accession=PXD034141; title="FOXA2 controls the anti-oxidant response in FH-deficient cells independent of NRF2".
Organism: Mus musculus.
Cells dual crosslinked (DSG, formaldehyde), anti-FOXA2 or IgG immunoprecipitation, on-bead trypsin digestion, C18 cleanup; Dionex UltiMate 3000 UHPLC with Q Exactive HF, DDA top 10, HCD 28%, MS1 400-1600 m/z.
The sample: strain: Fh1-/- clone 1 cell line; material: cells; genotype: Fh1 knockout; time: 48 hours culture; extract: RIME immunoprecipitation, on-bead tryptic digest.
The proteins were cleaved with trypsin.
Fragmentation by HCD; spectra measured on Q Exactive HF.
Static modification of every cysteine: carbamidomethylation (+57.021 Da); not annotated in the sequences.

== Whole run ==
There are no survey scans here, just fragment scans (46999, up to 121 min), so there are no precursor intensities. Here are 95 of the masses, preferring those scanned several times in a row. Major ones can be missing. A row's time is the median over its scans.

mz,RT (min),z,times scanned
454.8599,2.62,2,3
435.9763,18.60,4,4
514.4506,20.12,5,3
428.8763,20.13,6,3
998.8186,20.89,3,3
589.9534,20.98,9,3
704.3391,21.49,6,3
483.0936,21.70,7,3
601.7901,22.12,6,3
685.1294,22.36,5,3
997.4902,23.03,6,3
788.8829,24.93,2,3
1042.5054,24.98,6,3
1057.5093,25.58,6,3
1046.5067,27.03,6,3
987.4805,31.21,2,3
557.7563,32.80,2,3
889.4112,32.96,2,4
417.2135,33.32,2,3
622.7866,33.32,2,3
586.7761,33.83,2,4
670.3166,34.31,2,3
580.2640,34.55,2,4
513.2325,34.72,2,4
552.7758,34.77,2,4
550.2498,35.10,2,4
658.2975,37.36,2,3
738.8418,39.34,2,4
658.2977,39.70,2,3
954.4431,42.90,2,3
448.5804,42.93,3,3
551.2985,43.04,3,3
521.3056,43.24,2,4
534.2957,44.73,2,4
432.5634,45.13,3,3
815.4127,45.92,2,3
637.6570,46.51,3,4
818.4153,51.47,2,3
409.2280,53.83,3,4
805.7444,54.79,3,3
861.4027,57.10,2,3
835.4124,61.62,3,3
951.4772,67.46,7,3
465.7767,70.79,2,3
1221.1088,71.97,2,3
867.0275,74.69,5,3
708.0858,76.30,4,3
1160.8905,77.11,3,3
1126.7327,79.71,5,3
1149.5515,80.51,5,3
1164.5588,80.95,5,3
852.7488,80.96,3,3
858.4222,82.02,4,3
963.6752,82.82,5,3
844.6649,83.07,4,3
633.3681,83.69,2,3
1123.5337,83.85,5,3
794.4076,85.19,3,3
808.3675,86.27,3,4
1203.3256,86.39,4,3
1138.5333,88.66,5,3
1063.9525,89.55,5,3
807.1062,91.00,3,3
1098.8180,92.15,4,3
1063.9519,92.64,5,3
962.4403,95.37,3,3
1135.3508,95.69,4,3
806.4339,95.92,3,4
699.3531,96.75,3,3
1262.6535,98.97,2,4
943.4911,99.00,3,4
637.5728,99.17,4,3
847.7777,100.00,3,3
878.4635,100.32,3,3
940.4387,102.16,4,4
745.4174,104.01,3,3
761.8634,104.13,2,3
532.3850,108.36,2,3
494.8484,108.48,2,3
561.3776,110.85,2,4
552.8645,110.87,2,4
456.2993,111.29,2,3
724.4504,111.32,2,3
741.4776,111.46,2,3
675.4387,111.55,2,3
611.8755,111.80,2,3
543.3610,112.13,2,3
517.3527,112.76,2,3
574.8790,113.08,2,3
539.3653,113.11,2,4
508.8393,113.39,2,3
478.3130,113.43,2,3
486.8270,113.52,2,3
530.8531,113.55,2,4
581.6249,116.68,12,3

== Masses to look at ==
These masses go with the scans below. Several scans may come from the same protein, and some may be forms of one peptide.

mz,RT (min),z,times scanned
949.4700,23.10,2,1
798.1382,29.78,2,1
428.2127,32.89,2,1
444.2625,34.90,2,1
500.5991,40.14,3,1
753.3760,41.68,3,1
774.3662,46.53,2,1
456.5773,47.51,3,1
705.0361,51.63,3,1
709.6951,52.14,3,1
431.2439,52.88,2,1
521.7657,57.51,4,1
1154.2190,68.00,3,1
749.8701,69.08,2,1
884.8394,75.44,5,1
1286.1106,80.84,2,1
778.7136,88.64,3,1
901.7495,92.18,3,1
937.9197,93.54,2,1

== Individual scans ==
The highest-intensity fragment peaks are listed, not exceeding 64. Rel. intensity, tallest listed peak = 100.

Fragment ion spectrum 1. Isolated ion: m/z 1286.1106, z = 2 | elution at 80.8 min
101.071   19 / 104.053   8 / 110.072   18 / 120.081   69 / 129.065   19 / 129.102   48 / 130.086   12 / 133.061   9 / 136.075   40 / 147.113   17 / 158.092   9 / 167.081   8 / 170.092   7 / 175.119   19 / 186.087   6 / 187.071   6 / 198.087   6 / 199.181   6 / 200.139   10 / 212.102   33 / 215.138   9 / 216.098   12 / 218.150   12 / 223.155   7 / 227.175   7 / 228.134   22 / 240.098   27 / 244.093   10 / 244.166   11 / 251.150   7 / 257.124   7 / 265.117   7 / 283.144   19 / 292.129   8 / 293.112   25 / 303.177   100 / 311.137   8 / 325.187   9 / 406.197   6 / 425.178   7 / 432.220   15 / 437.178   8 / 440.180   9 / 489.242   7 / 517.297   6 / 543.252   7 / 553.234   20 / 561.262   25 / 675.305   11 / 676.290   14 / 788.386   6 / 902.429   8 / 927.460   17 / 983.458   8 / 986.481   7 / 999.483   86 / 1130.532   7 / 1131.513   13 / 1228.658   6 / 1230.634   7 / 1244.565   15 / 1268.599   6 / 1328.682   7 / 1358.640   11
Fragment matches: none
Peptide candidates: no confident match

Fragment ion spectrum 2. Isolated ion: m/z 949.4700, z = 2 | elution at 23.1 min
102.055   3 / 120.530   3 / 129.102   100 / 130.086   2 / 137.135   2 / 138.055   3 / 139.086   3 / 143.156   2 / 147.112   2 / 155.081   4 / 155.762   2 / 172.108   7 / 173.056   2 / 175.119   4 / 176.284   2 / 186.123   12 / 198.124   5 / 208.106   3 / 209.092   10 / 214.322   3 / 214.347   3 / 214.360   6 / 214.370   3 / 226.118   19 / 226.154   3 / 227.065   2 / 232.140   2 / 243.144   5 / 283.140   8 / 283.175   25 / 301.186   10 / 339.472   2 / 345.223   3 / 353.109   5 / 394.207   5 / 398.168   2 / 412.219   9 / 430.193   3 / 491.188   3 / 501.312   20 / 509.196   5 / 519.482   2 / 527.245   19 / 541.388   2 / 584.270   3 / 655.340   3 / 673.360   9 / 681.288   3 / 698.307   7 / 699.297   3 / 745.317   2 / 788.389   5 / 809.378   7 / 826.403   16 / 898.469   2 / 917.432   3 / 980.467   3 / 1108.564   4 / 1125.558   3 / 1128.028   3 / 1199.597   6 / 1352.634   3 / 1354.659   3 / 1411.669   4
Fragment matches:
imm(E)	102.055
y1-H2O	129.102
y1-NH3	130.086
y1	147.112
internal PGA	226.118
b2	226.154
b3	283.175
y3	301.186
b4-H2O	394.207
internal PGADG	398.168
b4	412.219
y6-NH3	527.245
y10	898.469
y13	1199.597
b14	1354.659
b15	1411.669
Peptide candidates:
1) PKGETGEMGLSGLPGADGPK, probability 75%
Protein: Collagen alpha-1(XXIII) chain (Col23a1, Q8K4G2), if the peptide is right

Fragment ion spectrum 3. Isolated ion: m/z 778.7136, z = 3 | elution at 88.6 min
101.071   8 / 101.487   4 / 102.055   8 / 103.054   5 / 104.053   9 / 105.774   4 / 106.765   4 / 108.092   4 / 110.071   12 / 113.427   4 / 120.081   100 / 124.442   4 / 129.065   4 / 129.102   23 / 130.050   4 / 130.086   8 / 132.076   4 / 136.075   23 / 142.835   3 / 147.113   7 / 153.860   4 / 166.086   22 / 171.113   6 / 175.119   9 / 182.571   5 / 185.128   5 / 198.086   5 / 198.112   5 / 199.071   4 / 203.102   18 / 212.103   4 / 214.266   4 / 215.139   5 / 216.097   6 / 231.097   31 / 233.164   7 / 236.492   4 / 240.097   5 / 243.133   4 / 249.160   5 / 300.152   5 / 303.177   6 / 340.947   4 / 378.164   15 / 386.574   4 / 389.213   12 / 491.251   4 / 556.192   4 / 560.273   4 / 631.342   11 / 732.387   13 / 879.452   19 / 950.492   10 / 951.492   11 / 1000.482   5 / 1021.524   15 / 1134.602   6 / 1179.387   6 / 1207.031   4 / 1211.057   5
Fragment matches:
imm(Q)	101.071
imm(E)	102.055
imm(M)	104.053
imm(F)	120.081
y1-H2O	129.102
y1-NH3	130.086
y1	147.113
internal LA	185.128
internal NT-H2O	198.086
a2	203.102
internal EL-CO	215.139
internal NT	216.097
b2	231.097
internal EL	243.133
b3	378.164
y3	389.213
b4	491.251
b5-H2O	560.273
y4	631.342
y5	732.387
y6	879.452
y7	950.492
y7 iso1	951.492
y8	1021.524
y9	1134.602
Peptide candidates:
1) TEFLSFMNTELAAFTK[Glutaryl]NQK, probability 90%
Protein: Protein S100-A11 (S100a11, P50543)

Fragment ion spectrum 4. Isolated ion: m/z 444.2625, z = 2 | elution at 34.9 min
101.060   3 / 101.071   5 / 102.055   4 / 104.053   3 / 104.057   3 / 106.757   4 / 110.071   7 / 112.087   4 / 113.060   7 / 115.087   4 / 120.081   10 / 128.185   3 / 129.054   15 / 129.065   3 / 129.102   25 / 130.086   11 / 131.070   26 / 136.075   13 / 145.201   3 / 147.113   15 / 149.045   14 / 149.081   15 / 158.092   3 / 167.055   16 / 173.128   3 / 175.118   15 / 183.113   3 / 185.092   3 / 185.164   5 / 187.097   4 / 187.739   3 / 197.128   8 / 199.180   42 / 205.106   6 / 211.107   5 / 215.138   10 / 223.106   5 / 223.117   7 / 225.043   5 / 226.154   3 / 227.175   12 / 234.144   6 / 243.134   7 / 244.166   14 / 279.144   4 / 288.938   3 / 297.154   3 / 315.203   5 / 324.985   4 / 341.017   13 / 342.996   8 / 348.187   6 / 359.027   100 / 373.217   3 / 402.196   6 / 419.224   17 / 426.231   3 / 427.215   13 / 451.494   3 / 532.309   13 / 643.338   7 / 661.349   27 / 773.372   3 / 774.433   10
Fragment matches:
imm(E)	102.055
y1-H2O	129.102
y1-NH3	130.086
y1	147.113
a2	199.180
b2	227.175
y2	234.144
y3	348.187
y4-NH3	402.196
y4	419.224
y5	532.309
y6-H2O	643.338
y6	661.349
y7	774.433
Peptide candidates:
1) LLEIANSK, probability 99%
Protein: Ribosomal RNA processing protein 1 homolog B (Rrp1b, Q91YK2)

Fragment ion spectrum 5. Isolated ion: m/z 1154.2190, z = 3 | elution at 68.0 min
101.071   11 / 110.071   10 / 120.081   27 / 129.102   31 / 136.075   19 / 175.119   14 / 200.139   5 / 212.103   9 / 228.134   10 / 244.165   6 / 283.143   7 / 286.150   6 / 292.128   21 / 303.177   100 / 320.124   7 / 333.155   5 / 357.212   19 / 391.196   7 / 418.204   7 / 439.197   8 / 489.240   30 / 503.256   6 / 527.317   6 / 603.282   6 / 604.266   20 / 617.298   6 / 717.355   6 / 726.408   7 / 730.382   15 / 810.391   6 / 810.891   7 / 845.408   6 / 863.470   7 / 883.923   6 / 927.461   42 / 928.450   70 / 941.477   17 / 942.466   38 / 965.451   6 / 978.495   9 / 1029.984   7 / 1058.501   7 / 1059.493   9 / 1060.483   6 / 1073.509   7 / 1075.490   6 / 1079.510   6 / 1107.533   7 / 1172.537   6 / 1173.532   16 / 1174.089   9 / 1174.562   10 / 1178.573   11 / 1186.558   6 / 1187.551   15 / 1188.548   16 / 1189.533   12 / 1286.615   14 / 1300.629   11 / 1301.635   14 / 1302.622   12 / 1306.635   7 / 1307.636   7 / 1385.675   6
Fragment matches:
imm(Q)	101.071
imm(F)	120.081
y1-H2O	129.102
y14-H2O++	617.298
y12-H2O	1079.510
y26++	1173.532
b14	1286.615
b29-NH3++	1301.635
y28-NH3++	1302.622
Peptide candidates:
1) GQ[Deamidated]AGEPGIAGFKGDQGPKGETGPAGPQGAPGPAGEEGK selected as M+1, probability 30%
2) GQAGEPGIAGFKGDQGPKGETGPAGPQGAPGPAGEEGK selected as M+2, probability 15%
Protein: Collagen alpha-1(II) chain (Col2a1, P28481), if the peptide is right

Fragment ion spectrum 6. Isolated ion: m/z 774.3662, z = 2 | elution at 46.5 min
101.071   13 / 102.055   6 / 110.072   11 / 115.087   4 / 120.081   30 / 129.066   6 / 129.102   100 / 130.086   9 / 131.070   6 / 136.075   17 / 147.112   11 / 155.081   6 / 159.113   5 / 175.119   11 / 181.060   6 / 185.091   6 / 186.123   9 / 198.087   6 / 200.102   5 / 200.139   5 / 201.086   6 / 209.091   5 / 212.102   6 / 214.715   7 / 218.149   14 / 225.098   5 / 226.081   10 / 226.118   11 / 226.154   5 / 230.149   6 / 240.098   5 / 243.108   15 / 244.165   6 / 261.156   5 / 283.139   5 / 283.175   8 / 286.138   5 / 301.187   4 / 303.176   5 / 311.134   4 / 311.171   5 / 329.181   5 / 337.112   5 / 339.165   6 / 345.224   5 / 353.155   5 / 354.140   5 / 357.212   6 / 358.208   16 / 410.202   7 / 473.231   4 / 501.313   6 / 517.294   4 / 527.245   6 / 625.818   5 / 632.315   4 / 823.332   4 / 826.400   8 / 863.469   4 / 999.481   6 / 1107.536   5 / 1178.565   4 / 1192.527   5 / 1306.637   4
Fragment matches:
a1	101.071
imm(E)	102.055
y1-H2O	129.102
y1-NH3	130.086
y1	147.112
b2-H2O	225.098
b2-NH3	226.081
b2	243.108
y2	261.156
b3-NH3	339.165
y3	358.208
b4-NH3	410.202
y4	473.231
y11	1192.527
Peptide candidates:
1) QNLAEM[Oxidation]GLAMDPNK, probability 65%
2) QNLAEMGLAM[Oxidation]DPNK, probability 25%
Protein: Nucleolar protein 16 (Nop16, Q9CPT5)

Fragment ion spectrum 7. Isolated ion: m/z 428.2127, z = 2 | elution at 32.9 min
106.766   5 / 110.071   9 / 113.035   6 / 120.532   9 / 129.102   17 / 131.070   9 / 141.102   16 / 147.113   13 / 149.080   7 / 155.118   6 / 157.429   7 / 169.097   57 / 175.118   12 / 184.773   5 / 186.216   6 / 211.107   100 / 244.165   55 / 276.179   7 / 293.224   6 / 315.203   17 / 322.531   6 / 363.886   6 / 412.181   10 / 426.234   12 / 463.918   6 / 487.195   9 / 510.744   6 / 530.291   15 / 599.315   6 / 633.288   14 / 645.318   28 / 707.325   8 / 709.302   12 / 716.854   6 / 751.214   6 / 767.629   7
Fragment matches: none
Peptide candidates: unknown

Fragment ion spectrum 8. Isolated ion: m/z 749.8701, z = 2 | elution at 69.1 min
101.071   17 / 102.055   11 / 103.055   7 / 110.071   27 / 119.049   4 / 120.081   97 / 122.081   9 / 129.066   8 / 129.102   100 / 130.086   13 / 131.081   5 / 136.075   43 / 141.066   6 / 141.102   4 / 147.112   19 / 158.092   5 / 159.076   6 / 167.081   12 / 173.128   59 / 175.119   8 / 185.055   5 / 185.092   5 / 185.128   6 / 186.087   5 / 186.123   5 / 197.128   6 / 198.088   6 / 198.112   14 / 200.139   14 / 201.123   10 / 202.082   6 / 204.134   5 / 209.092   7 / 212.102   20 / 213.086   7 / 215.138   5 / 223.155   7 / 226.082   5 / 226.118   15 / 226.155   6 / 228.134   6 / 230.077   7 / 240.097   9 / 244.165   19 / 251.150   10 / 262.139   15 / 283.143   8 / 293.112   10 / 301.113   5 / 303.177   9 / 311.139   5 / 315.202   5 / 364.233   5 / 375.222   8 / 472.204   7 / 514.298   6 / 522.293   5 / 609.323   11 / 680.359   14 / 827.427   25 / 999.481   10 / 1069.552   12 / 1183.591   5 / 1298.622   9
Fragment matches:
imm(F)	120.081
y1-H2O	129.102
y1-NH3	130.086
y1	147.112
a2	173.128
b2	201.123
y2	262.139
y3	375.222
internal NDK[Glutaryl]	472.204
y4	522.293
y5	609.323
y6	680.359
y7	827.427
y8	1069.552
y10	1298.622
Peptide candidates:
1) SLNDK[Glutaryl]FASFIDK, probability 90%
Protein: Keratin, type II cytoskeletal 1 (Krt1, P04104) (or a close relative), a common contaminant

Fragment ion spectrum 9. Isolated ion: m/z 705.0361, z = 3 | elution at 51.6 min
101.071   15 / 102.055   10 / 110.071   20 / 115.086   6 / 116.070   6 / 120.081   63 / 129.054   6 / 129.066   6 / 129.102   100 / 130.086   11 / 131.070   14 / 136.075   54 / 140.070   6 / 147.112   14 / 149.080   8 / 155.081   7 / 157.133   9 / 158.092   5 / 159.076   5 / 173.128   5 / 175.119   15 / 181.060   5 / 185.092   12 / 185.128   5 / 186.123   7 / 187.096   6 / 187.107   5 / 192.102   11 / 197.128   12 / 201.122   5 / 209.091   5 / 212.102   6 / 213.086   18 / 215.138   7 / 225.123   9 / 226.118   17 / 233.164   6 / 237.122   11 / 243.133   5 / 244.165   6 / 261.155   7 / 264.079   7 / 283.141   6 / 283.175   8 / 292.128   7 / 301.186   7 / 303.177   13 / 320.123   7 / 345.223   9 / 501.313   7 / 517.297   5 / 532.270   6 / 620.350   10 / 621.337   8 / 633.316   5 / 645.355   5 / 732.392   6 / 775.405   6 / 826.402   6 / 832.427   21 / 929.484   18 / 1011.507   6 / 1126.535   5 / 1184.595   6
Fragment matches:
imm(Q)	101.071
imm(F)	120.081
imm(Y)	136.075
y1-NH3	158.092
y1	175.119
a2	237.122
y3	345.223
y5	620.350
b5	621.337
b7	775.405
y7	832.427
y8	929.484
b11	1184.595
Peptide candidates:
1) YTSLRPGPPTNPPDFQGLR, probability 90%
Protein: Centrobin (Cntrob, Q8CB62)

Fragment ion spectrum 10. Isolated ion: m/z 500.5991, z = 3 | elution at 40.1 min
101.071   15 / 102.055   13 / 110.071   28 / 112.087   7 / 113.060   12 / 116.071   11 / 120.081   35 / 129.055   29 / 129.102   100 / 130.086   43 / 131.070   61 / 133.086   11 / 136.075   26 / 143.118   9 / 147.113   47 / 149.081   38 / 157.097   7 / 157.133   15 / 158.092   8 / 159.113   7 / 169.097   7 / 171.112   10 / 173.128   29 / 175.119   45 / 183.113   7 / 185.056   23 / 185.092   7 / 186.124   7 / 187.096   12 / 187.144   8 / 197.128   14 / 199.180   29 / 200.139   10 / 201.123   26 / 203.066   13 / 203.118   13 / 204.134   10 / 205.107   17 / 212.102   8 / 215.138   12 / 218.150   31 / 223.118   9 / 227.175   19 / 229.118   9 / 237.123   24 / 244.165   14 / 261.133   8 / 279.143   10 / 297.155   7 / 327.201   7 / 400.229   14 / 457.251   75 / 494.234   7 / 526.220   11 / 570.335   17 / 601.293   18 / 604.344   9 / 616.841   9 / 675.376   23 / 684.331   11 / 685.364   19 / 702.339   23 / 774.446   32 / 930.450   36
Fragment matches:
imm(R-NH3)	112.087
y1-NH3	158.092
y1	175.119
internal GGP	212.102
y4	400.229
y5	457.251
y6	570.335
b5	601.293
b6-H2O	684.331
y7	685.364
b6	702.339
b8	930.450
Peptide candidates:
1) LRDTDTLDLGGPAR, probability 99%
Protein: Pre-mRNA-splicing factor ATP-dependent RNA helicase DHX16 (Dhx16, Q921Y1)

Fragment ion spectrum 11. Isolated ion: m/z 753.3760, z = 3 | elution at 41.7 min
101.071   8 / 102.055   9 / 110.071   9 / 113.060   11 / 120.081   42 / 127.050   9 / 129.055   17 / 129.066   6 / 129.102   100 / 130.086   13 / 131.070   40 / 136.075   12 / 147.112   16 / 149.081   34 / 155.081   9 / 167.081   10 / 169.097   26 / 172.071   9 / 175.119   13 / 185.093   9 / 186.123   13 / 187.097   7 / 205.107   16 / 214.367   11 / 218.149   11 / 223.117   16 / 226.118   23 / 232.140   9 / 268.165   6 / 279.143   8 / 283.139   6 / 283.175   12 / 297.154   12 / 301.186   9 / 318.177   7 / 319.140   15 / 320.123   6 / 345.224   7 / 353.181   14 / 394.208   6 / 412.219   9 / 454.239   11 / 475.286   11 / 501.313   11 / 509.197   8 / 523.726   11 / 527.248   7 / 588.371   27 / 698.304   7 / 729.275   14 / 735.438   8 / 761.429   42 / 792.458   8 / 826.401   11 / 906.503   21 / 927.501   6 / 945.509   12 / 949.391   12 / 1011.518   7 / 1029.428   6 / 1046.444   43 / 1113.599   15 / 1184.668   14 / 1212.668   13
Fragment matches:
imm(E)	102.055
y1-H2O	129.102
y1-NH3	130.086
y1	147.112
internal GGG	172.071
internal PAV	268.165
y3	318.177
internal PSPA	353.181
b4	454.239
y12++	523.726
b7	761.429
b9-H2O	927.501
b9	945.509
y11	949.391
y12-NH3	1029.428
y12	1046.444
b11	1113.599
a12	1184.668
b12	1212.668
Peptide candidates:
1) RPAEPPLPSPAVPGGGSGSNN[Deamidated]GNK, probability 70%
2) RPAEPPLPSPAVPGGGSGSN[Deamidated]NGNK, probability 5%
Protein: Ribonucleoprotein PTB-binding 1 (Raver1, Q9CW46), if the peptide is right

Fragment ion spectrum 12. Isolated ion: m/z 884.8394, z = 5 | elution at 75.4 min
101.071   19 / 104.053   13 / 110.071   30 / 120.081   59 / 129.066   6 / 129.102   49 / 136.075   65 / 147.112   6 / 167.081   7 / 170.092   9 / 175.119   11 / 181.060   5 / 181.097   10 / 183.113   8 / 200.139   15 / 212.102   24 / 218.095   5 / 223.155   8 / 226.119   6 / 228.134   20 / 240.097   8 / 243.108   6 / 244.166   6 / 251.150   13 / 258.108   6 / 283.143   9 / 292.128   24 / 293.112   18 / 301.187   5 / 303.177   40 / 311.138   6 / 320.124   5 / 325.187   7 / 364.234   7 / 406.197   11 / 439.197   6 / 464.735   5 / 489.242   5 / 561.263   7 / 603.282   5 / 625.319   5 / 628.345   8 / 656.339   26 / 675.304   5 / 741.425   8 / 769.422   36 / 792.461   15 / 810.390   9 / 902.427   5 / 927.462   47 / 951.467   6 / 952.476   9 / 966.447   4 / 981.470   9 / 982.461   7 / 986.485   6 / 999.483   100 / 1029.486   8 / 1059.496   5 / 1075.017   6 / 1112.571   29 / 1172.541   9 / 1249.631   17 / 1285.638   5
Fragment matches: none
Peptide candidates: no reliable match

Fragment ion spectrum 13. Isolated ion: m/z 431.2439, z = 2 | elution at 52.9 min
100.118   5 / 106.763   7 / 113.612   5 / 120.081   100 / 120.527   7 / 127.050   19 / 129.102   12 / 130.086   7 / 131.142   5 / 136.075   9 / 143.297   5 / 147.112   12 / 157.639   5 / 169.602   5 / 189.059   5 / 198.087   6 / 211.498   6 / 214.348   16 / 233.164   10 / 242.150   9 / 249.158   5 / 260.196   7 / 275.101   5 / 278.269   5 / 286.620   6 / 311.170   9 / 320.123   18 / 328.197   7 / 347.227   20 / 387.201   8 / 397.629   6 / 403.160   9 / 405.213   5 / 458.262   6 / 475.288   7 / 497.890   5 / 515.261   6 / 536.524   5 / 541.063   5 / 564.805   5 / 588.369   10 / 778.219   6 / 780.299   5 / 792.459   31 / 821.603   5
Fragment matches:
y1-H2O	129.102
y1-NH3	130.086
y1	147.112
y2	260.196
y3	347.227
b3	387.201
y4-NH3	458.262
y4	475.288
b4	515.261
y5	588.369
Peptide candidates:
1) CLLQSLK, probability 99%
Protein: Cytoplasmic dynein 2 heavy chain 1 (Dync2h1, Q45VK7)

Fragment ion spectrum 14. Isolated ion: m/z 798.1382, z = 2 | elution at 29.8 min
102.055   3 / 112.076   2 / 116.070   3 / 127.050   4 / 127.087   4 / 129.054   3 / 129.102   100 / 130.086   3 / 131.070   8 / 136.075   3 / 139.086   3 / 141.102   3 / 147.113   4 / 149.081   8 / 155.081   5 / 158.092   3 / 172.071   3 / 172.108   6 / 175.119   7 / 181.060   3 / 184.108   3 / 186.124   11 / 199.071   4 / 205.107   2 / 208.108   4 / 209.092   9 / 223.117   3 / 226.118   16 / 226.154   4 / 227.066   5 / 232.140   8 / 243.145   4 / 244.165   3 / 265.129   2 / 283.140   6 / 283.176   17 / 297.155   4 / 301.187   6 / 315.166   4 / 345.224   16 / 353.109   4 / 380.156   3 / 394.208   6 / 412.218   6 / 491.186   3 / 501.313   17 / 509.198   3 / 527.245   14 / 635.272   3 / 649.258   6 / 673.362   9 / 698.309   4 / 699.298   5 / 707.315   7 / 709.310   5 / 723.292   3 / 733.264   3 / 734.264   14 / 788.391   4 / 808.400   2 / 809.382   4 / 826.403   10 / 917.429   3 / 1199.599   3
Fragment matches: none
Peptide candidates: none found

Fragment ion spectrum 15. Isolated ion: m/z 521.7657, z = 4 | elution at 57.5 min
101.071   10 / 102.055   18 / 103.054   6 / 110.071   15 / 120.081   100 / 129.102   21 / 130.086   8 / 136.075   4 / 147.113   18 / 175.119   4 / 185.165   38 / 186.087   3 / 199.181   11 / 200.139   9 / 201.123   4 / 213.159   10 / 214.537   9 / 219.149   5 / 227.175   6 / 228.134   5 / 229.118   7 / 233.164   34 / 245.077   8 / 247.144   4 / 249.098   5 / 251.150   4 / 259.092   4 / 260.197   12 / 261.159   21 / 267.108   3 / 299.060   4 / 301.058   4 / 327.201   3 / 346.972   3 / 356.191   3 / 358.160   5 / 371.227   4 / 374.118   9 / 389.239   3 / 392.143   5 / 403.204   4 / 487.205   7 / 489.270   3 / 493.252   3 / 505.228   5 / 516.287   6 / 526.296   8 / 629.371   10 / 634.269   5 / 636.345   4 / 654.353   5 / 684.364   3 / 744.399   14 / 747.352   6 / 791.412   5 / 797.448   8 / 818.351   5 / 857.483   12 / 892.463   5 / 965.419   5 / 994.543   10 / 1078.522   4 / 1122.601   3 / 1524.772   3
Fragment matches:
imm(Q)	101.071
imm(E)	102.055
imm(H)	110.071
imm(F)	120.081
y1-H2O	129.102
y1-NH3	130.086
y1	147.113
internal GQ	186.087
internal II-CO	199.181
internal ID-CO	201.123
internal II	227.175
internal ID	229.118
a2	233.164
internal DE	245.077
internal HE-H2O	249.098
internal EE	259.092
y2	260.197
b2	261.159
internal HE	267.108
internal IDE	358.160
y3-H2O	371.227
internal DEE	374.118
y3	389.239
internal IDEE	487.205
b4	489.270
y4	526.296
y5-H2O	636.345
y5	654.353
b6	747.352
y6	791.412
y7	892.463
Peptide candidates:
1) FIIDEELFGQTHQHELK, probability 99%
Protein: E3 ubiquitin-protein ligase NEDD4 (Nedd4, P46935)
Likely interfering peptide: LVNLQHLDLLNNR/3 at m/z 521.30, with y1 175.119, b2 213.159, b3 327.201, y3 403.204, y4 516.287, y5 629.371, y6 744.399, y7 857.483, y8 994.543, y9 1122.601

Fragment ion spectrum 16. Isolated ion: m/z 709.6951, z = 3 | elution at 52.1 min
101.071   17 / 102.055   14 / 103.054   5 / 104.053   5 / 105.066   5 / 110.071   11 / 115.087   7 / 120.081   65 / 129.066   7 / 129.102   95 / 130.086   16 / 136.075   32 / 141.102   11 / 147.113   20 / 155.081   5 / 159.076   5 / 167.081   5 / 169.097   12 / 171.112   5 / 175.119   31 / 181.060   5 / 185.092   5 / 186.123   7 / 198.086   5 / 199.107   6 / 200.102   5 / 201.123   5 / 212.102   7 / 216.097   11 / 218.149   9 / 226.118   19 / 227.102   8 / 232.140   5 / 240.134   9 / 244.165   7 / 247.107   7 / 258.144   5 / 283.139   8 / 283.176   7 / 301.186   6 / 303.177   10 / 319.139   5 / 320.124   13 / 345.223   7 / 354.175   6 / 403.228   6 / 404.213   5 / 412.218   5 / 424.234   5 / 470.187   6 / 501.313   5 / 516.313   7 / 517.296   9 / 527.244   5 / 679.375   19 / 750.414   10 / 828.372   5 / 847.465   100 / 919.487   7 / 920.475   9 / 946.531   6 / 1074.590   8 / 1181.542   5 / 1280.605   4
Fragment matches:
imm(Q)	101.071
imm(E)	102.055
imm(Y)	136.075
y1	175.119
b2	240.134
internal PQG	283.139
internal PQGA	354.175
y3	403.228
y7++	424.234
b4	470.187
y4	516.313
b9++	527.244
y5	679.375
y6	750.414
b7	828.372
y7	847.465
y8	946.531
y10	1074.590
b11	1181.542
b12	1280.605
Peptide candidates:
1) [Gln->pyro-Glu]-QKDDEKTPQGAVPAYLLDR, probability 99%
Protein: Ribosome biogenesis protein NSA2 homolog (Nsa2, Q9CR47)

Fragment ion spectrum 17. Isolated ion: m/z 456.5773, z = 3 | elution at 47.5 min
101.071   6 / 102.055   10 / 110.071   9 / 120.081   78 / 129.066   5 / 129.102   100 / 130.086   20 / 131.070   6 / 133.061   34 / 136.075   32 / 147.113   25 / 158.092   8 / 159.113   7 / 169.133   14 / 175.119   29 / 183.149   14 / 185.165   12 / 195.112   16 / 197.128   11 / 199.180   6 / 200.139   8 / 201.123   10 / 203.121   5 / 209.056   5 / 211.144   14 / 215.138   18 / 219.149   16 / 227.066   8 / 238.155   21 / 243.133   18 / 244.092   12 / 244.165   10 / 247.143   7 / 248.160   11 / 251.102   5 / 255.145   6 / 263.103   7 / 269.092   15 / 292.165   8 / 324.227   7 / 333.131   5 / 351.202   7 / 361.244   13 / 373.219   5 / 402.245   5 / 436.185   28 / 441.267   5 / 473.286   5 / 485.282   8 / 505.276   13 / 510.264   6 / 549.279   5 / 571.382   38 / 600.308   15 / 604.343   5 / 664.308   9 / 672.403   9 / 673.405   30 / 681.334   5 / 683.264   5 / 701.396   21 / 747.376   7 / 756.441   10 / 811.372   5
Fragment matches:
imm(Q)	101.071
imm(F)	120.081
y1-H2O	129.102
y1-NH3	130.086
imm(Y)	136.075
y1	147.113
b2-NH3	227.066
b2	244.092
y2	248.160
internal PIL	324.227
y3	361.244
y5	571.382
Peptide candidates:
1) DQFDYKPILTK, probability 99%
Protein: Centrosomal protein of 44 kDa (Cep44, Q5HZK1)

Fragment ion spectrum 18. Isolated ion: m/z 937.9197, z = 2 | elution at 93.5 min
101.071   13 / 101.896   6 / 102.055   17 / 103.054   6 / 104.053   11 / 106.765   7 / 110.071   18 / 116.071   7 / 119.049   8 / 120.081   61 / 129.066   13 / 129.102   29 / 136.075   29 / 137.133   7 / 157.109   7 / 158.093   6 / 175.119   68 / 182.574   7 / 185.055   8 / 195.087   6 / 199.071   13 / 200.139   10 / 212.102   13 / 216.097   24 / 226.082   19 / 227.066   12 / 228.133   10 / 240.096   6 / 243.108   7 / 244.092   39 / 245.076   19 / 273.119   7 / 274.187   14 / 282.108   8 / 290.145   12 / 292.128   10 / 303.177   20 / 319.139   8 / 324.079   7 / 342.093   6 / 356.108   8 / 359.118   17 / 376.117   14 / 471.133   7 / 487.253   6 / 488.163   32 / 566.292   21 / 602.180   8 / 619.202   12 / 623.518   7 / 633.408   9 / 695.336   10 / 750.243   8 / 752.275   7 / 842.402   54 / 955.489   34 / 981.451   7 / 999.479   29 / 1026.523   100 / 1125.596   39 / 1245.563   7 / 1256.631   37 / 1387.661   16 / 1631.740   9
Fragment matches:
imm(E)	102.055
imm(M)	104.053
imm(F)	120.081
imm(Y)	136.075
y1-H2O	157.109
y1-NH3	158.093
y1	175.119
a2	216.097
b2-H2O	226.082
b2-NH3	227.066
b2	244.092
internal ED	245.076
y2-NH3	273.119
y2	290.145
b3-NH3	342.093
b3	359.118
internal DEM	376.117
b4-NH3	471.133
b4	488.163
y4	566.292
b5-NH3	602.180
b5	619.202
y5	695.336
b6	750.243
y6	842.402
y7	955.489
y8	1026.523
y9	1125.596
y10	1256.631
y11	1387.661
y13	1631.740
Peptide candidates:
1) NEDEMMVAIFEYIDR, probability 99%
Protein: 5'-3' exoribonuclease 2 (Xrn2, Q9DBR1)

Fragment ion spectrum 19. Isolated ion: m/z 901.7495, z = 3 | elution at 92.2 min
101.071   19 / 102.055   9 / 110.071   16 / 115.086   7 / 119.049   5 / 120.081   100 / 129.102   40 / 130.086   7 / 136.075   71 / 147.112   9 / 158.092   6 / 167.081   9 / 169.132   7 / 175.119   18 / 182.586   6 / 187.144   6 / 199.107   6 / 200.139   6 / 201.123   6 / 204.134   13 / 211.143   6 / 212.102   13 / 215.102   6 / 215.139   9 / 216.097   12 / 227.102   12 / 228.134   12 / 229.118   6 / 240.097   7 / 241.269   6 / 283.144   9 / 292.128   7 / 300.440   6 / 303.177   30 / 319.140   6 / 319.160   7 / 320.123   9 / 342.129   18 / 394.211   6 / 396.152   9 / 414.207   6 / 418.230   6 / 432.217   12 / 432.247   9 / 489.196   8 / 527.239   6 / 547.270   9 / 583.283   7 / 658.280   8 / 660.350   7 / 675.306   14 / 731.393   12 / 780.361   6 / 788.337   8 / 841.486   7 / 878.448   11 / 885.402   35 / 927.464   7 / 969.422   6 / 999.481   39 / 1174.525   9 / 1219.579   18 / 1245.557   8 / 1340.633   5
Fragment matches:
imm(E)	102.055
imm(F)	120.081
y1-H2O	129.102
y1-NH3	130.086
imm(Y)	136.075
y1	147.112
y2	204.134
y3	319.160
internal PED	342.129
y4	432.247
internal PEDF	489.196
y5	547.270
y6	660.350
y7	731.393
y8	878.448
b11	1174.525
y11	1219.579
Peptide candidates:
1) LMSDPDSSIIDFYPEDFAIDLN[Deamidated]GK, probability 90%
Protein: 5'-3' exoribonuclease 2 (Xrn2, Q9DBR1)

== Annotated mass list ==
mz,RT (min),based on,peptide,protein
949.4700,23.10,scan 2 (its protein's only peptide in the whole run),PKGETGEMGLSGLPGADGPK (uncertain),"Col23a1, if the peptide is right (rests on one peptide)"
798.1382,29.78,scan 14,unassigned,-
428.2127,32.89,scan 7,unassigned,-
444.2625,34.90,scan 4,LLEIANSK,Rrp1b
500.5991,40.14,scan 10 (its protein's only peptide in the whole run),LRDTDTLDLGGPAR,Dhx16 (rests on one peptide)
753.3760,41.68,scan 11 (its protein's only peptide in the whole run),RPAEPPLPSPAVPGGGSGSNN[Deamidated]GNK (uncertain),"Raver1, if the peptide is right (rests on one peptide)"
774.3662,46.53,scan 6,QNLAEM[Oxidation]GLAMDPNK (site uncertain),Nop16
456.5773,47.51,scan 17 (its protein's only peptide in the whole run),DQFDYKPILTK,Cep44 (rests on one peptide)
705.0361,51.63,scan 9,YTSLRPGPPTNPPDFQGLR,Cntrob
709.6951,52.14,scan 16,[Gln->pyro-Glu]-QKDDEKTPQGAVPAYLLDR,Nsa2
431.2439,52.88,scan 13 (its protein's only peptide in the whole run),CLLQSLK,Dync2h1 (rests on one peptide)
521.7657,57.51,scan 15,FIIDEELFGQTHQHELK,Nedd4
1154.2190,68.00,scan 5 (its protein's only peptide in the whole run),GQ[Deamidated]AGEPGIAGFKGDQGPKGETGPAGPQGAPGPAGEEGK selected as M+1 (only a guess),"Col2a1, if the peptide is right (rests on one peptide)"
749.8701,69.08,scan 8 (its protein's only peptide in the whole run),SLNDK[Glutaryl]FASFIDK,"Krt1 (or a close relative), a contaminant (rests on one peptide)"
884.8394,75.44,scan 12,unassigned,-
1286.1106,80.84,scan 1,unassigned,-
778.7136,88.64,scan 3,TEFLSFMNTELAAFTK[Glutaryl]NQK,S100a11
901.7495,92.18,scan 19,LMSDPDSSIIDFYPEDFAIDLN[Deamidated]GK,Xrn2
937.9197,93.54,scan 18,NEDEMMVAIFEYIDR,Xrn2

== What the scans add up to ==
- Scans 18 and 19: 2 peptides of 5'-3' exoribonuclease 2 (Xrn2, Q9DBR1). These scans cover residues 73-87 and 617-640 of its 951 residues.